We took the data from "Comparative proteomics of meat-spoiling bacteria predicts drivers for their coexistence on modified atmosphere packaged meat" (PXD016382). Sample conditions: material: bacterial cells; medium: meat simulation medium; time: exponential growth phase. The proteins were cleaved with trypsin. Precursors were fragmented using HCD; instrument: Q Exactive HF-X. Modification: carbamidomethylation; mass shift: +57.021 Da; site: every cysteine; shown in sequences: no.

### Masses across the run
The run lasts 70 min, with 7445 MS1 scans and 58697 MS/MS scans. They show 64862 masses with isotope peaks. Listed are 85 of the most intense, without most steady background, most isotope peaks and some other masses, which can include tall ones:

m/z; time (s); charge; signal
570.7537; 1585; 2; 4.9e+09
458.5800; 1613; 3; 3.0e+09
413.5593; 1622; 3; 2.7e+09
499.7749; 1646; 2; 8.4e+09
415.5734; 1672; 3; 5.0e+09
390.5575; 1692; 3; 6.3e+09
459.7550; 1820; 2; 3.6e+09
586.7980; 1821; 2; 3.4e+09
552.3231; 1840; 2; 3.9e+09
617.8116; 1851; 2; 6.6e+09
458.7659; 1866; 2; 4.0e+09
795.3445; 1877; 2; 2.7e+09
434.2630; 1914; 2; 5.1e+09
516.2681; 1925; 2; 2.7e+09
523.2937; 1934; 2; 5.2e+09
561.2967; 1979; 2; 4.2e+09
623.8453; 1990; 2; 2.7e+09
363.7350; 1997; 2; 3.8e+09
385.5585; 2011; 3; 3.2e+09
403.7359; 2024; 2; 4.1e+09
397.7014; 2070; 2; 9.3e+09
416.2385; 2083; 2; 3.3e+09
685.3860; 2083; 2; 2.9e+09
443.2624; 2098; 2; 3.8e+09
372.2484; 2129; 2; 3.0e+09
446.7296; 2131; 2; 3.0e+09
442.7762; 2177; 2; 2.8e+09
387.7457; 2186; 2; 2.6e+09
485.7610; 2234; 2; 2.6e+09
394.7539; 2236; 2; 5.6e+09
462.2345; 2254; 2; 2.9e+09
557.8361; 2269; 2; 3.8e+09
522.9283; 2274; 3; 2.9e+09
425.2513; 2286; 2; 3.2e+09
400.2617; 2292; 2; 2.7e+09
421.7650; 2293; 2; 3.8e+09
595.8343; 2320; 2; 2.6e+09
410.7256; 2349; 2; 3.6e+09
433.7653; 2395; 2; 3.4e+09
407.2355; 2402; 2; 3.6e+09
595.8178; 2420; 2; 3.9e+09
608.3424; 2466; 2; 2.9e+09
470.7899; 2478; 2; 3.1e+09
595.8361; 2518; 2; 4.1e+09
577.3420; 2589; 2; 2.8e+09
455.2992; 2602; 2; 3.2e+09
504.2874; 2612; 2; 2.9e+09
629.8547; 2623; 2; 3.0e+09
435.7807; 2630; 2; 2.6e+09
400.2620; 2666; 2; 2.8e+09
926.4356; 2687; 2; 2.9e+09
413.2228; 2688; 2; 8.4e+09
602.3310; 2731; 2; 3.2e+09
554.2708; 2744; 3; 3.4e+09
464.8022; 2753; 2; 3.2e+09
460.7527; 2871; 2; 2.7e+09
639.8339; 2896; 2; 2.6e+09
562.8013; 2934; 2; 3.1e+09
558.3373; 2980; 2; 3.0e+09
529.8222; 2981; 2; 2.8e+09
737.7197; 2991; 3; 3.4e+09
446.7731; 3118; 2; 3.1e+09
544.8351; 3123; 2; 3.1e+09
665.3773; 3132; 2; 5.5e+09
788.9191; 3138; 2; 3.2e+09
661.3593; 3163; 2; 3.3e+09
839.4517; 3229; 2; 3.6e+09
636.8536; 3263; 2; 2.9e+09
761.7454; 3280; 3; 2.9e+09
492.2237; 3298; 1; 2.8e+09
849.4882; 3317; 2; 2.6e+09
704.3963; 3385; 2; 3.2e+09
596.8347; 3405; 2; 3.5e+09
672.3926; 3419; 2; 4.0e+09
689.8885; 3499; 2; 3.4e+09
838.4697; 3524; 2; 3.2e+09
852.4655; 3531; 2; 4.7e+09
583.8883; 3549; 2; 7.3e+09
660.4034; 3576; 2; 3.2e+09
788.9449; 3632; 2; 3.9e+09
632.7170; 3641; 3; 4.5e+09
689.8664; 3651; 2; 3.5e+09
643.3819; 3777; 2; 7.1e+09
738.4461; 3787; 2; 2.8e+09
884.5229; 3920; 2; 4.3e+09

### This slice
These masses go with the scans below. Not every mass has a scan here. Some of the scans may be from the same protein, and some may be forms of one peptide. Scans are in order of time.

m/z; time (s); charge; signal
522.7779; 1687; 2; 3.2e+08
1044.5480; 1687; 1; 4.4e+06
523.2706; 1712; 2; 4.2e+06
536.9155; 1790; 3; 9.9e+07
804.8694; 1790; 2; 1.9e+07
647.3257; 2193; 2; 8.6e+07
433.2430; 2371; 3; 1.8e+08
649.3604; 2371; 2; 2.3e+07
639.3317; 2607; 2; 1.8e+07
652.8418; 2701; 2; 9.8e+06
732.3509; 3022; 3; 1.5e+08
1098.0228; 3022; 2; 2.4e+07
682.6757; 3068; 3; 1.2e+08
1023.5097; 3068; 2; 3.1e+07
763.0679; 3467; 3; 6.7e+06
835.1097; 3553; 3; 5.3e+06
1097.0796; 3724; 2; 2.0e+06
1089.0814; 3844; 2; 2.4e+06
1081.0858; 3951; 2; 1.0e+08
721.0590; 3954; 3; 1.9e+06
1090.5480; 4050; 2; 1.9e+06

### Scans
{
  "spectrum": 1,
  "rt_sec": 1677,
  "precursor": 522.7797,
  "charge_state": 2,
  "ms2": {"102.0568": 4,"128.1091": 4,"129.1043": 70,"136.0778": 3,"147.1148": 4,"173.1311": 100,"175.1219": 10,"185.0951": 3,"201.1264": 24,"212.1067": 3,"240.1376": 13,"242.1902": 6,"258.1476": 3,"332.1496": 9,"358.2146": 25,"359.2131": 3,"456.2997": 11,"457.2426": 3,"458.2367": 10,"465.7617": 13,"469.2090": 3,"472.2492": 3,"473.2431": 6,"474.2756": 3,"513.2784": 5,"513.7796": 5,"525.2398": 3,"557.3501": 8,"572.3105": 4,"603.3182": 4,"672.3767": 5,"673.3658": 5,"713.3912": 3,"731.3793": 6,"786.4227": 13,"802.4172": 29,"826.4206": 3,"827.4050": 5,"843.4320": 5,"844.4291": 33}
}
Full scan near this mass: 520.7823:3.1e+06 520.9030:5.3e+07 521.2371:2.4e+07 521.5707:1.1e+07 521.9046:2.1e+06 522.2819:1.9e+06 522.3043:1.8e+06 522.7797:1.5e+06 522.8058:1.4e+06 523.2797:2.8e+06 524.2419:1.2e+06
Peptide candidates:
1. SIGNTVDPNK - almost certain
Protein: Isoleucine--tRNA ligase (ileS, A0A1D2JR27)
Peak assignments: 129.1043 (y1-H2O), 147.1148 (y1), 173.1311 (a2), 201.1264 (b2), 212.1067 (PN internal), 240.1376 (b3-H2O), 258.1476 (b3), 358.2146 (y3), 473.2431 (b5), 572.3105 (b6), 673.3658 (y6), 826.4206 (y8-H2O), 827.4050 (y8-NH3), 844.4291 (y8)

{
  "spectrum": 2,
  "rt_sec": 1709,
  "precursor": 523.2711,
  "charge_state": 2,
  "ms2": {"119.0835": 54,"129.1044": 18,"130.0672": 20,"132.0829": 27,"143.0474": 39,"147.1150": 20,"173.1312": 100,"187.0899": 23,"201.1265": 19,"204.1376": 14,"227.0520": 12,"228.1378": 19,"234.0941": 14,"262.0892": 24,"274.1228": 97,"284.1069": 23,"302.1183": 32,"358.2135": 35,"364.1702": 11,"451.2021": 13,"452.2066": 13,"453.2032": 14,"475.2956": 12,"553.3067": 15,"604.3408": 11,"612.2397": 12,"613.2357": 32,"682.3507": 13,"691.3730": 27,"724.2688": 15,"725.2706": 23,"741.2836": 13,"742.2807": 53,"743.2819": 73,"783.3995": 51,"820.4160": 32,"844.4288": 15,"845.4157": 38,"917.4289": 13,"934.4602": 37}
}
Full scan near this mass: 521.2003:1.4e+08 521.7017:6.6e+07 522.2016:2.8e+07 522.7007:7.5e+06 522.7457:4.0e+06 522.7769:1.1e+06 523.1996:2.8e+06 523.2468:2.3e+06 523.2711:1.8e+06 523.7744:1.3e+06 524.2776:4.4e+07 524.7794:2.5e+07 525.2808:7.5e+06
Peptide candidates: no reliable match

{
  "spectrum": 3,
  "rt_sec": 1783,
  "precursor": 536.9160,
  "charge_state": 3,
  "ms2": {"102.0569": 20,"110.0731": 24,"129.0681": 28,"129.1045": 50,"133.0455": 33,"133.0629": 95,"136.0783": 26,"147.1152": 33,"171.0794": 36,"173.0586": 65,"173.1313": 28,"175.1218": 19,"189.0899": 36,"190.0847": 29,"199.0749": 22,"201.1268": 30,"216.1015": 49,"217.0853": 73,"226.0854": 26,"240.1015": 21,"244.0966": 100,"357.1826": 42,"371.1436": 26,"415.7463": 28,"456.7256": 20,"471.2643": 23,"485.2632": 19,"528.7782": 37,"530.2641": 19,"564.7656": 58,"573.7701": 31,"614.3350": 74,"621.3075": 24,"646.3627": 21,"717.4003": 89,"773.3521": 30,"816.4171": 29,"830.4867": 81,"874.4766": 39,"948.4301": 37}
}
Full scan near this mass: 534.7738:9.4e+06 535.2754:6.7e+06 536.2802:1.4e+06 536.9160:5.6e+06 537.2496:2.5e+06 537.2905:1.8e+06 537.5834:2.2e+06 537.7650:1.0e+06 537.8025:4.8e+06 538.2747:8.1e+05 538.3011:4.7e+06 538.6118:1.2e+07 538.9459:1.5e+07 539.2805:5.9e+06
Peptide candidates:
1. TDVGTHAEHPTLCGN - highly likely
Protein: Isoleucine--tRNA ligase (ileS, A0A1D2JR27)
Peak assignments: 102.0569 (Imm-E), 110.0731 (Imm-H), 133.0455 (Imm-C(cam)), 133.0629 (y1), 173.0586 (y2-NH3), 189.0899 (a2), 190.0847 (y2), 199.0749 (b2-H2O), 217.0853 (b2), 564.7656 (b11-H2O^2), 573.7701 (b11^2), 621.3075 (b12-H2O^2), 948.4301 (b9)

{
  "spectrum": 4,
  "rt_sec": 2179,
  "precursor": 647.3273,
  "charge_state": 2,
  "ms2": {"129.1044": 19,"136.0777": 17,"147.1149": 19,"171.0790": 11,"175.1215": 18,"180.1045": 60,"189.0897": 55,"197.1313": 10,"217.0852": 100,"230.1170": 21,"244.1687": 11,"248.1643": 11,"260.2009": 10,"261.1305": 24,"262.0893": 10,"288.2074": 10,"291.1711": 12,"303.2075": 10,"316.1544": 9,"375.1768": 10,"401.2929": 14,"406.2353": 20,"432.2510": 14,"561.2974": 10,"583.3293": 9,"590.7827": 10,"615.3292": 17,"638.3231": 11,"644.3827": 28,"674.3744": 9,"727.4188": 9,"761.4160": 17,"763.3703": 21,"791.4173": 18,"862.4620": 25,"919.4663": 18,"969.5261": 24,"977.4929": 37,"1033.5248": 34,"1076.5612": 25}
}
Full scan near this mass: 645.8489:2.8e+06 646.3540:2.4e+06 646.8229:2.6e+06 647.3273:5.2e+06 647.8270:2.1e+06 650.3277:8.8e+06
Peptide candidates:
1. IM[Oxidation]NQM[Oxidation]GADILR - almost certain
Protein: Isoleucine--tRNA ligase (ileS, A0A1D2JR27)
Peak assignments: 175.1215 (y1), 197.1313 (b2-CH4SO), 261.1305 (b2), 288.2074 (y2), 375.1768 (b3), 401.2929 (y3), 590.7827 (y10^2), 615.3292 (parent-CH4SO^2), 638.3231 (parent-H2O^2), 644.3827 (y6), 727.4188 (y7-CH4SO), 791.4173 (y7), 969.5261 (y9-CH4SO), 1033.5248 (y9)
Another precursor seems to contribute: SEVDTSIEEGVK (2+), giving 147.1149 (y1), 217.0852 (b2), 303.2075 (y3), 316.1544 (b3), 432.2510 (y4), 561.2974 (y5), 761.4160 (y7), 862.4620 (y8), 977.4929 (y9), 1076.5612 (y10)

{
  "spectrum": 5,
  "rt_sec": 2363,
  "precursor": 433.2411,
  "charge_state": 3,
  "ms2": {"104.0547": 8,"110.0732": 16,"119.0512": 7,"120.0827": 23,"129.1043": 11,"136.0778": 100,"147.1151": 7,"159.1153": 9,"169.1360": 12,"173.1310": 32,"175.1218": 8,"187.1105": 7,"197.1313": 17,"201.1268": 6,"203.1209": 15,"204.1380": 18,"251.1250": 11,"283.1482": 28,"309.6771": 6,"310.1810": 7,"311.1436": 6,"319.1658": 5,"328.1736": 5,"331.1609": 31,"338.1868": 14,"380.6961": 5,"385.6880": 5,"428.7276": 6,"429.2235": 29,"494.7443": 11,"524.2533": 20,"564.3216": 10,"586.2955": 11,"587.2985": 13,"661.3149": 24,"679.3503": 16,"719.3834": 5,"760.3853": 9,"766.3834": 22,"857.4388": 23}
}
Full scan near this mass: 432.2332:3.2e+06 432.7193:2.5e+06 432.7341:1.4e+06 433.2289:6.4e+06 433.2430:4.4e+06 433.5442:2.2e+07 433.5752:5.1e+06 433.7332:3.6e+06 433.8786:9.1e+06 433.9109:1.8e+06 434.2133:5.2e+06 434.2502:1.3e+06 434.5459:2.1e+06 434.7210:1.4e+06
Peptide candidates:
1. QILSHGMVLDGK - highly likely
Protein: Isoleucine--tRNA ligase (ileS, A0A1D2JR27)
Peak assignments: 104.0547 (Imm-M), 110.0732 (Imm-H), 129.1043 (y1-H2O), 147.1151 (y1), 187.1105 (y2-NH3), 204.1380 (y2), 309.6771 (b6-H2O^2), 319.1658 (y3), 428.7276 (y8^2), 719.3834 (y7)

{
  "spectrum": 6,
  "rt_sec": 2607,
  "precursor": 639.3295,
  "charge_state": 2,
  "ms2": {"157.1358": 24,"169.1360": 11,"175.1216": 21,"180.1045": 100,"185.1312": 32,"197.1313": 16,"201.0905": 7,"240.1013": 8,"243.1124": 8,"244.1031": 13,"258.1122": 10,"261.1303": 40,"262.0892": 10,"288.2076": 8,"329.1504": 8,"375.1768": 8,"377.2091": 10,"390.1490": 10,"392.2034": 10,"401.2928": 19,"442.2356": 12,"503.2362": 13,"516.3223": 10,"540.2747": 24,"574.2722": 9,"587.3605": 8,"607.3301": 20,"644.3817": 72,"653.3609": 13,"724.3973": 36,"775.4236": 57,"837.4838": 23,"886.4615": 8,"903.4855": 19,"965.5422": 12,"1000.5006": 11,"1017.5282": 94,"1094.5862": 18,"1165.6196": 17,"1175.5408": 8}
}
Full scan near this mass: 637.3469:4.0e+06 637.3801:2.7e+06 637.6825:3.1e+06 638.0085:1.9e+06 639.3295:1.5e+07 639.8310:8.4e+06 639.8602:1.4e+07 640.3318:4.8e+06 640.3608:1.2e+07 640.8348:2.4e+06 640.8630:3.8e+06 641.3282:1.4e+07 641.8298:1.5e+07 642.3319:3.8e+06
Relative to scan 4, the neutral mass is about 16.00 Da lighter. The peaks in common include that scan's b2, b3, y1, y2, y3 and y6. Moved by the same mass: scan 4's y7 to 775.4236, y9 to 1017.5282.
Peptide candidates:
1. IM[Oxidation]NQMGADILR - almost certain
Protein: Isoleucine--tRNA ligase (ileS, A0A1D2JR27)
Peak assignments: 175.1216 (y1), 197.1313 (b2-CH4SO), 243.1124 (NQ internal), 261.1303 (b2), 262.0892 (M[Oxidation]N internal), 288.2076 (y2), 375.1768 (b3), 390.1490 (M[Oxidation]NQ internal), 401.2928 (y3), 503.2362 (b4), 516.3223 (y4), 574.2722 (y10-NH3^2), 587.3605 (y5), 607.3301 (parent-CH4SO^2), 644.3817 (y6), 775.4236 (y7), 886.4615 (y8-NH3), 903.4855 (y8), 1000.5006 (y9-NH3), 1017.5282 (y9)

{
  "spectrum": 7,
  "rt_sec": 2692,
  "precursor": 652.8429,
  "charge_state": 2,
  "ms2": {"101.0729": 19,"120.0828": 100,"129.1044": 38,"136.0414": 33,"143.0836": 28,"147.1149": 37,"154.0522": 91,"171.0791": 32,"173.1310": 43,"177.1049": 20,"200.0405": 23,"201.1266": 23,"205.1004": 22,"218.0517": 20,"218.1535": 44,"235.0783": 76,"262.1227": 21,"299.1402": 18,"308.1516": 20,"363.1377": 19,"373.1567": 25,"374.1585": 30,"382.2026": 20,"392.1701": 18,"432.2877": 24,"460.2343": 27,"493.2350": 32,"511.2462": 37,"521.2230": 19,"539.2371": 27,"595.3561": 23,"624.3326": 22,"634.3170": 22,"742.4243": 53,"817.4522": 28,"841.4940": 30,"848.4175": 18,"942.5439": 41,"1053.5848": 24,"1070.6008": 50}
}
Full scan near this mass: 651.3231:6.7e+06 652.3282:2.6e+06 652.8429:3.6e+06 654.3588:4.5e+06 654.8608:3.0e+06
Peptide candidates:
1. SM[Oxidation]QTVFYTIAK - almost certain
Protein: Isoleucine--tRNA ligase (ileS, A0A1D2JR27)
Peak assignments: 101.0729 (Imm-Q), 120.0828 (Imm-F), 129.1044 (y1-H2O), 147.1149 (y1), 171.0791 (b2-CH4SO), 201.1266 (y2-NH3), 218.1535 (y2), 235.0783 (b2), 299.1402 (b3-CH4SO), 363.1377 (b3), 432.2877 (y4), 595.3561 (y5), 742.4243 (y6), 841.4940 (y7), 942.5439 (y8), 1053.5848 (y9-NH3), 1070.6008 (y9)

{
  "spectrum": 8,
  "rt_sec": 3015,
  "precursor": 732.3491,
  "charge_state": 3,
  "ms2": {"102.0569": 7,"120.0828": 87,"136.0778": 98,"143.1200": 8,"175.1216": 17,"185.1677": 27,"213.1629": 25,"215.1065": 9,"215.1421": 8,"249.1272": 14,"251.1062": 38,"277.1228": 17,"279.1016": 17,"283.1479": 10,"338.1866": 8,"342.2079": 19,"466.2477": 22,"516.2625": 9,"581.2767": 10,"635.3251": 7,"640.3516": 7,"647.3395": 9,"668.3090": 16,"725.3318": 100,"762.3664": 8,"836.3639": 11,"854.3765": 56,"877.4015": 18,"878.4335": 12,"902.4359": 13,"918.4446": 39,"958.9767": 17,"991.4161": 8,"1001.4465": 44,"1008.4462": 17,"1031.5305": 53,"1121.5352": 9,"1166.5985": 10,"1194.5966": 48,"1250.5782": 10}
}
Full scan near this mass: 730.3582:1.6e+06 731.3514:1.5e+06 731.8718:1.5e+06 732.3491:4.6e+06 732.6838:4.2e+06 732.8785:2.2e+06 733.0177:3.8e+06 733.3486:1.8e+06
Peptide candidates:
1. DYLSRPADLYFEGSDQYR - almost certain
Protein: Isoleucine--tRNA ligase (ileS, A0A1D2JR27)
Peak assignments: 102.0569 (Imm-E), 120.0828 (Imm-F), 136.0778 (Imm-Y), 175.1216 (y1), 249.1272 (FE-CO internal), 251.1062 (a2), 277.1228 (FE internal), 279.1016 (b2), 338.1866 (y2), 466.2477 (y3), 581.2767 (y4), 635.3251 (b5), 668.3090 (y5), 725.3318 (y6), 836.3639 (y7-H2O), 854.3765 (y7), 902.4359 (y15^2), 918.4446 (b8), 958.9767 (y16^2), 1001.4465 (y8), 1031.5305 (b9), 1166.5985 (a10), 1194.5966 (b10)

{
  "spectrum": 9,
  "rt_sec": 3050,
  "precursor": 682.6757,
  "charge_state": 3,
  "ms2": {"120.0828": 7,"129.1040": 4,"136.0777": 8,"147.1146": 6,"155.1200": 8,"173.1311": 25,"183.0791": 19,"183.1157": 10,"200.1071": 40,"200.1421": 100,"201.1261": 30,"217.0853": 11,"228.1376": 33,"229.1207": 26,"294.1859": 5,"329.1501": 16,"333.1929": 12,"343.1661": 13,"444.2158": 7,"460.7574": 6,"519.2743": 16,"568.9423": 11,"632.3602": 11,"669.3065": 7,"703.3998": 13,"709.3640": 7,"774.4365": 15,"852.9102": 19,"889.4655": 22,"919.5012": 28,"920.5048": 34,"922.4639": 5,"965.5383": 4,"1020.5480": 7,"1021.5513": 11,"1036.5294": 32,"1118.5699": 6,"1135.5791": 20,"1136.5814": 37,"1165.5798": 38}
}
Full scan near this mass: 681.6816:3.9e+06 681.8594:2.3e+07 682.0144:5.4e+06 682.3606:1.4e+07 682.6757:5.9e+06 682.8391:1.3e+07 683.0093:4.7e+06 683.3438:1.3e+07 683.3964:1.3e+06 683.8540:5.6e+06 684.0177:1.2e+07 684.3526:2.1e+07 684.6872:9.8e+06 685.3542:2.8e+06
Peptide candidates: unknown

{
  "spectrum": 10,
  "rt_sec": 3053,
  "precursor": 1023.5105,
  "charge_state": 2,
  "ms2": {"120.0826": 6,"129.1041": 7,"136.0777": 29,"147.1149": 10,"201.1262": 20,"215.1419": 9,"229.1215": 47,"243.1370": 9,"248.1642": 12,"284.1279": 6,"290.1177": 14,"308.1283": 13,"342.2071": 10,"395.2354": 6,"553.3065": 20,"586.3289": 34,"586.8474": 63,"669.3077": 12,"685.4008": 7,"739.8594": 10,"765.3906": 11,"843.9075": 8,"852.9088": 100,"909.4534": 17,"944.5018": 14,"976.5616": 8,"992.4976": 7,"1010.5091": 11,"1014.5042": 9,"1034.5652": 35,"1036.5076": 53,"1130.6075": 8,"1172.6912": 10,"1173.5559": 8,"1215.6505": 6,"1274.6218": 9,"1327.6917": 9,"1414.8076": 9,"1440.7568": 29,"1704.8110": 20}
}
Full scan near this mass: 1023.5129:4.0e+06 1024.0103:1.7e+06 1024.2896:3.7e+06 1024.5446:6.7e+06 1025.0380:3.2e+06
Peptide candidates:
1. DLLPEGFTHPSSPN[Deamidated]GTFTK - almost certain
Protein: Isoleucine--tRNA ligase (ileS, A0A1D2JR27)
Peak assignments: 120.0826 (Imm-F), 129.1041 (y1-H2O), 147.1149 (y1), 201.1262 (a2), 229.1215 (b2), 248.1642 (y2), 284.1279 (PEG internal), 342.2071 (b3), 395.2354 (y3), 553.3065 (y5), 669.3077 (PEGFTH internal), 739.8594 (y14^2), 765.3906 (y7), 843.9075 (y16-H2O^2), 852.9088 (y16^2), 909.4534 (y17^2), 992.4976 (b9-H2O), 1010.5091 (b9), 1014.5042 (parent-H2O^2), 1036.5076 (y10), 1274.6218 (y12), 1704.8110 (y16)

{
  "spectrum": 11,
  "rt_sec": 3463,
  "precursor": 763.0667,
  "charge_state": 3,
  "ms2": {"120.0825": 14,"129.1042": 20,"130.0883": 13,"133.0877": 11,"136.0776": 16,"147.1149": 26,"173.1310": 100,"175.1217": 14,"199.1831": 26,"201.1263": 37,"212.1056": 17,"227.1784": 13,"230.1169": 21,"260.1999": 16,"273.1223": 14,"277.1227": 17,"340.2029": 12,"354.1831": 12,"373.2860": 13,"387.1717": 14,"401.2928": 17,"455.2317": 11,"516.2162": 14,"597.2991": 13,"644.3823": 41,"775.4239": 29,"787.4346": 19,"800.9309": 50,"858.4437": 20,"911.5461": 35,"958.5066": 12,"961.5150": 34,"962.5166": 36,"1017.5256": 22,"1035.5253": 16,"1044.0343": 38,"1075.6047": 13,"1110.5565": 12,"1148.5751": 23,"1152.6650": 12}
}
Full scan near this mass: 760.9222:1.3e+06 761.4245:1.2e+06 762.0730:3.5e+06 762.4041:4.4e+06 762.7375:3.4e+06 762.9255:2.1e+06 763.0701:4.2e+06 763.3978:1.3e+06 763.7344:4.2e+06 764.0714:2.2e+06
Relative to scan 4, this peptide measures about 993.54 Da heavier. Recurring here: that scan's y1, y3 and y6.
Peptide candidates:
1. SIGNTVDPNKIMNQMGADILR - almost certain
Protein: Isoleucine--tRNA ligase (ileS, A0A1D2JR27)
Peak assignments: 173.1310 (a2), 175.1217 (y1), 199.1831 (IL-CO internal), 201.1263 (b2), 212.1056 (PN internal), 227.1784 (IL internal), 273.1223 (GNT internal), 340.2029 (PNK internal), 354.1831 (b4-H2O), 401.2928 (y3), 455.2317 (b5-H2O), 644.3823 (y6), 775.4239 (y7), 800.9309 (y14^2), 858.4437 (y15^2), 958.5066 (y17^2), 1017.5256 (y9), 1035.5253 (y19-NH3^2), 1044.0343 (y19^2), 1148.5751 (y10)

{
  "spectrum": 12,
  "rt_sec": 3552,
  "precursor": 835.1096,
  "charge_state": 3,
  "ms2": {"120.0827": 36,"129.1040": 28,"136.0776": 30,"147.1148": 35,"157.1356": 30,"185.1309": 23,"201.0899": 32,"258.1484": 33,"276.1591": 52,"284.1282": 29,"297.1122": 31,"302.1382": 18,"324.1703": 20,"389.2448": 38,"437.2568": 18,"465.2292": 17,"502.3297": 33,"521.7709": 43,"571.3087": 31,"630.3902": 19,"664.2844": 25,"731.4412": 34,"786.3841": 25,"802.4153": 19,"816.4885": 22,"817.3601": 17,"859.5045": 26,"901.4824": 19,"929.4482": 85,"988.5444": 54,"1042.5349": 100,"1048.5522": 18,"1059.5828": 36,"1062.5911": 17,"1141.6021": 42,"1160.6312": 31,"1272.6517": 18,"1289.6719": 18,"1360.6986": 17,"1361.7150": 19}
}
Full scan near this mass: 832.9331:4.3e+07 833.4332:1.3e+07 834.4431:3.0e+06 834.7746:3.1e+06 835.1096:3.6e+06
Peptide candidates:
1. SVHLTDFELVAETAEQTQLIEK via the M+2 peak - almost certain
Protein: Isoleucine--tRNA ligase (ileS, A0A1D2JR27)
Peak assignments: 120.0827 (Imm-F), 129.1040 (y1-H2O), 147.1148 (y1), 201.0899 (AE internal), 258.1484 (y2-H2O), 276.1591 (y2), 284.1282 (AET-H2O internal), 302.1382 (AET internal), 324.1703 (b3), 389.2448 (y3), 437.2568 (b4), 465.2292 (b8^2), 502.3297 (y4), 521.7709 (b9^2), 571.3087 (b10^2), 630.3902 (y5), 731.4412 (y6), 859.5045 (y7), 929.4482 (b8), 988.5444 (y8), 1042.5349 (b9), 1059.5828 (y9), 1141.6021 (b10), 1160.6312 (y10), 1272.6517 (y11-NH3), 1289.6719 (y11)

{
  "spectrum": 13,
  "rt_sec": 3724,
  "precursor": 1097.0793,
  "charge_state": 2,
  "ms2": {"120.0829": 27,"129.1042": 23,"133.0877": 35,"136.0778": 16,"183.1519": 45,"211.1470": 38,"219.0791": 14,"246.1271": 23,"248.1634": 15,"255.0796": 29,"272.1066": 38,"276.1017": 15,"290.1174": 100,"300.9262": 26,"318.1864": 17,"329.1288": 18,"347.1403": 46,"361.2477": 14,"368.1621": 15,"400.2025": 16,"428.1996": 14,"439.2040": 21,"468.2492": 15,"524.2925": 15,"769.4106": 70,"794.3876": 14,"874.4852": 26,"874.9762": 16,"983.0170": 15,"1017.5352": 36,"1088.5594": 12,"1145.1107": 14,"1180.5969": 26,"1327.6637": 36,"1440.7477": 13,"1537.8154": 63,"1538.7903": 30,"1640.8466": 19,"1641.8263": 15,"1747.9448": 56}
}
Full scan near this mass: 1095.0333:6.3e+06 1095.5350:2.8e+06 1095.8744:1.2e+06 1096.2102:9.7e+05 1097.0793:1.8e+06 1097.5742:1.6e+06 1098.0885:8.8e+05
Peptide candidates:
1. AW[Dioxidation]GVPLPIFYGENGDAIITK - highly likely
Protein: Isoleucine--tRNA ligase (ileS, A0A1D2JR27)
Peak assignments: 120.0829 (Imm-F), 129.1042 (y1-H2O), 136.0778 (Imm-Y), 183.1519 (PL-CO internal), 211.1470 (PL internal), 248.1634 (y2), 272.1066 (b2-H2O), 276.1017 (W[Dioxidation]G internal), 290.1174 (b2), 329.1288 (b3-H2O), 347.1403 (b3), 361.2477 (y3), 368.1621 (FYG internal), 428.1996 (b4-H2O), 769.4106 (y14^2), 874.4852 (y16^2), 1017.5352 (y10), 1088.5594 (parent-NH3^2), 1180.5969 (y11), 1327.6637 (y12), 1440.7477 (y13), 1537.8154 (y14), 1747.9448 (y16)

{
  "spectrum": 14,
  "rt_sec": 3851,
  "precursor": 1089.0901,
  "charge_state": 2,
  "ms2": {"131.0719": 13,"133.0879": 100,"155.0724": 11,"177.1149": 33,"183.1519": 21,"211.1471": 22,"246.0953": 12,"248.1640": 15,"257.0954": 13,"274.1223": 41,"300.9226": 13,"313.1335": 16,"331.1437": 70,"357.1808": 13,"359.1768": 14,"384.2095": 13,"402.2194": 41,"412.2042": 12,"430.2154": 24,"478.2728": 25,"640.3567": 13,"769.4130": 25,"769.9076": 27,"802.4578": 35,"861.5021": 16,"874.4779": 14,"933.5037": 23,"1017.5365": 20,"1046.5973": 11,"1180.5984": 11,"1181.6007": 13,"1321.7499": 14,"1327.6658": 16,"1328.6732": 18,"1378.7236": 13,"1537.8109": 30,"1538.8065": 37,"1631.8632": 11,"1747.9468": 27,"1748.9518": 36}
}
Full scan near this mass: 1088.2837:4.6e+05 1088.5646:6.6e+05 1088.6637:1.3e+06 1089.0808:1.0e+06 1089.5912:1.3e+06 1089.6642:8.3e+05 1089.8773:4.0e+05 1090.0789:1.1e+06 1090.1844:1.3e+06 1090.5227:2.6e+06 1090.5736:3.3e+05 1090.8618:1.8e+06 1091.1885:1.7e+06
Peptide candidates:
1. AW[Oxidation]GVPLPIFYGENGDAIITK - about even
Protein: Isoleucine--tRNA ligase (ileS, A0A1D2JR27), if the peptide is right
Peak assignments: 248.1640 (y2), 274.1223 (b2), 313.1335 (b3-H2O), 331.1437 (b3), 357.1808 (GDAI internal), 359.1768 (W[Oxidation]GV internal), 402.2194 (a4), 412.2042 (b4-H2O), 430.2154 (b4), 640.3567 (b6), 769.4130 (y14^2), 769.9076 (y14^2 iso1), 874.4779 (y16^2), 1017.5365 (y10), 1180.5984 (y11), 1181.6007 (y11 iso1), 1327.6658 (y12), 1328.6732 (b12-H2O), 1537.8109 (y14), 1538.8065 (y14 iso1), 1747.9468 (y16), 1748.9518 (y16 iso1)

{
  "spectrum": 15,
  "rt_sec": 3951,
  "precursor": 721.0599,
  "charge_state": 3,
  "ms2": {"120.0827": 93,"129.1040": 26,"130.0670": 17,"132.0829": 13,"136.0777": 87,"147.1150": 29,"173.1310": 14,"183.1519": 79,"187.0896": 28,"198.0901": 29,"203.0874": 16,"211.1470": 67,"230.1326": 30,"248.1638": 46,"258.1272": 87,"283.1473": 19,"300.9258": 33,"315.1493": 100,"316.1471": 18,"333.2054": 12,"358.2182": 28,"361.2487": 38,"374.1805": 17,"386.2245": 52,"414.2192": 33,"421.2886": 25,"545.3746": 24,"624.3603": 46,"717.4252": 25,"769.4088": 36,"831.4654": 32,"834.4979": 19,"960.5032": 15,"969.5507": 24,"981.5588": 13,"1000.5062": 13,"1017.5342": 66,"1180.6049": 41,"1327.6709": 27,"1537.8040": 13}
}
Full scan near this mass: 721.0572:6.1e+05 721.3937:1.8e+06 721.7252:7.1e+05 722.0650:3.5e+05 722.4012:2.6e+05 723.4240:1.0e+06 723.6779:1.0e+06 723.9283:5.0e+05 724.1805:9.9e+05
Compared with scan 13, the neutral mass is about 31.99 Da lighter. Recurring here: that scan's y2, y3, y10, y11, y12, y14 and y14^2. Moved by the same mass: that scan's b2 to 258.1272, b3 to 315.1493.
Peptide candidates:
1. AWGVPLPIFYGENGDAIITK - almost certain
Protein: Isoleucine--tRNA ligase (ileS, A0A1D2JR27)
Peak assignments: 120.0827 (Imm-F), 129.1040 (y1-H2O), 136.0777 (Imm-Y), 147.1150 (y1), 183.1519 (PL-CO internal), 211.1470 (PL internal), 230.1326 (a2), 248.1638 (y2), 258.1272 (b2), 315.1493 (b3), 358.2182 (PIF internal), 361.2487 (y3), 386.2245 (a4), 414.2192 (b4), 421.2886 (PLPI internal), 545.3746 (y5), 624.3603 (b6), 717.4252 (y7), 769.4088 (y14^2), 831.4654 (y8), 834.4979 (b8), 960.5032 (y9), 981.5588 (b9), 1000.5062 (y10-NH3), 1017.5342 (y10), 1180.6049 (y11), 1327.6709 (y12), 1537.8040 (y14)

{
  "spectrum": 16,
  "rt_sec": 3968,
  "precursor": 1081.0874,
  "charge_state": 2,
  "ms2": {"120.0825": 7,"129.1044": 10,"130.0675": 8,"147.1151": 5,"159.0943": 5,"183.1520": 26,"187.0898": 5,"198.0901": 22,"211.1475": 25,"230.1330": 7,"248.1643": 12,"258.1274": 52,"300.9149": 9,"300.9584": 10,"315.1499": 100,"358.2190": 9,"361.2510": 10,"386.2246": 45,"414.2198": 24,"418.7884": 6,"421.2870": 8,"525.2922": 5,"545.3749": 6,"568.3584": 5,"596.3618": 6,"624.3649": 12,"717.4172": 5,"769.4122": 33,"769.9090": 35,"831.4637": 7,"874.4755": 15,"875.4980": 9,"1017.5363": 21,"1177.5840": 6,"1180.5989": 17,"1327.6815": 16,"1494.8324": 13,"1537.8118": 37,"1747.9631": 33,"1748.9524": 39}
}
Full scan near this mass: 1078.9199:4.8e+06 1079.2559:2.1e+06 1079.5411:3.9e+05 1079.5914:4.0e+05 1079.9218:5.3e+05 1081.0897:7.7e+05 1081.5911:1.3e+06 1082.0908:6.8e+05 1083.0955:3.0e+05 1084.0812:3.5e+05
Same neutral mass as scan 15, in a different charge state and at about the same time. The peaks in common include that scan's y3, y5, y8, y10, y11, y12, y14 and y14^2.
Peptide candidates:
1. AWGVPLPIFYGENGDAIITK - almost certain
Protein: Isoleucine--tRNA ligase (ileS, A0A1D2JR27)
Peak assignments: 120.0825 (Imm-F), 129.1044 (y1-H2O), 147.1151 (y1), 159.0943 (Imm-W), 183.1520 (PL-CO internal), 211.1475 (PL internal), 230.1330 (a2), 248.1643 (y2), 258.1274 (b2), 315.1499 (b3), 358.2190 (PIF internal), 361.2510 (y3), 386.2246 (a4), 414.2198 (b4), 421.2870 (PLPI internal), 545.3749 (y5), 568.3584 (PLPIF internal), 596.3618 (a6), 624.3649 (b6), 769.4122 (y14^2), 769.9090 (y14^2 iso1), 831.4637 (y8), 874.4755 (y16^2), 1017.5363 (y10), 1180.5989 (y11), 1327.6815 (y12), 1537.8118 (y14), 1747.9631 (y16), 1748.9524 (y16 iso1)

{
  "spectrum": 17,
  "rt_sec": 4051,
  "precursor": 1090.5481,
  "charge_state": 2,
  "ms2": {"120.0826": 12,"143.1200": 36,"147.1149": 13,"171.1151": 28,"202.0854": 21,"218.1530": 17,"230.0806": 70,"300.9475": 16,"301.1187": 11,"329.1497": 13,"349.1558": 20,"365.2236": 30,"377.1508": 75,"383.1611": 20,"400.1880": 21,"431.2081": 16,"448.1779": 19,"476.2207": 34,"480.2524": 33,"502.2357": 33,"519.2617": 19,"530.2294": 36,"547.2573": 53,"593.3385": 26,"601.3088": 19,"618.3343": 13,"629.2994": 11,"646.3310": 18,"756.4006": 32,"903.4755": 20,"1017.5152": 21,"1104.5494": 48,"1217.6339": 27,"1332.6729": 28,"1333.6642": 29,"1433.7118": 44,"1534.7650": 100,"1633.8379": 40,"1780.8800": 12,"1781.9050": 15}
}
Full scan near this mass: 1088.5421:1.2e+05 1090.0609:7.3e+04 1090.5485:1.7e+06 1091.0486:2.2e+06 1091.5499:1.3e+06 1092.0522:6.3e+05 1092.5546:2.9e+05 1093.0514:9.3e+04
Peptide candidates:
1. AVN[Deamidated]NFVTTDLSNFYLDFAK - highly likely
2. AVNN[Deamidated]FVTTDLSNFYLDFAK - less likely
The doubt is over which residue is modified.
Protein: Isoleucine--tRNA ligase (ileS, A0A1D2JR27)
Peak assignments for the first candidate: 120.0826 (Imm-F), 143.1200 (a2), 147.1149 (y1), 171.1151 (b2), 202.0854 (SN internal), 218.1530 (y2), 230.0806 (N[Deamidated]N internal), 329.1497 (VN[Deamidated]N internal), 349.1558 (SNF internal), 365.2236 (y3), 377.1508 (N[Deamidated]NF internal), 383.1611 (b4-NH3), 400.1880 (b4), 476.2207 (VN[Deamidated]NF internal), 480.2524 (y4), 519.2617 (a5), 530.2294 (b5-NH3), 547.2573 (b5), 593.3385 (y5), 618.3343 (a6), 629.2994 (b6-NH3), 646.3310 (b6), 756.4006 (y6), 903.4755 (y7), 1017.5152 (y8), 1104.5494 (y9), 1217.6339 (y10), 1332.6729 (y11), 1433.7118 (y12), 1534.7650 (y13), 1633.8379 (y14)

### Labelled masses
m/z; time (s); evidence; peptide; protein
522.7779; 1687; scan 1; SIGNTVDPNK; ileS
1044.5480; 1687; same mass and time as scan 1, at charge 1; SIGNTVDPNK; ileS
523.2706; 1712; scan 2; unassigned; -
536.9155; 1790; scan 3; TDVGTHAEHPTLCGN; ileS
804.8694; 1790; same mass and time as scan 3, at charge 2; TDVGTHAEHPTLCGN; ileS
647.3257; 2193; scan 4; IM[Oxidation]NQM[Oxidation]GADILR; ileS
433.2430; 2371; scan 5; QILSHGMVLDGK; ileS
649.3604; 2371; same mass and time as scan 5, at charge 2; QILSHGMVLDGK; ileS
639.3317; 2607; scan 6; IM[Oxidation]NQMGADILR; ileS
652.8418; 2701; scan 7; SM[Oxidation]QTVFYTIAK; ileS
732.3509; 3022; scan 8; DYLSRPADLYFEGSDQYR; ileS
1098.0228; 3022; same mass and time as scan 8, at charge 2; DYLSRPADLYFEGSDQYR; ileS
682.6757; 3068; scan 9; unassigned; -
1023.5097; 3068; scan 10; DLLPEGFTHPSSPN[Deamidated]GTFTK; ileS
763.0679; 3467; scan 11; SIGNTVDPNKIMNQMGADILR; ileS
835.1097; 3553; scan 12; SVHLTDFELVAETAEQTQLIEK via the M+2 peak; ileS
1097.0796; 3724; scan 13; AW[Dioxidation]GVPLPIFYGENGDAIITK; ileS
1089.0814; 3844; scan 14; AW[Oxidation]GVPLPIFYGENGDAIITK (only a guess); ileS, if the peptide is right
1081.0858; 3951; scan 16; AWGVPLPIFYGENGDAIITK; ileS
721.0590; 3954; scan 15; AWGVPLPIFYGENGDAIITK; ileS
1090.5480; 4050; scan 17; AVN[Deamidated]NFVTTDLSNFYLDFAK (site uncertain); ileS

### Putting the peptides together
- Scans 1, 3, 4, 5, 6, 7, 8, 10, 11, 12, 13, 15, 16 and 17: 11 peptides of Isoleucine--tRNA ligase (ileS, A0A1D2JR27). These scans cover residues 456-475, 500-518, 541-558, 579-590, 597-617, 705-723, 738-748, 776-797 and 896-910 of its 926 residues. Scan 14 may belong here too.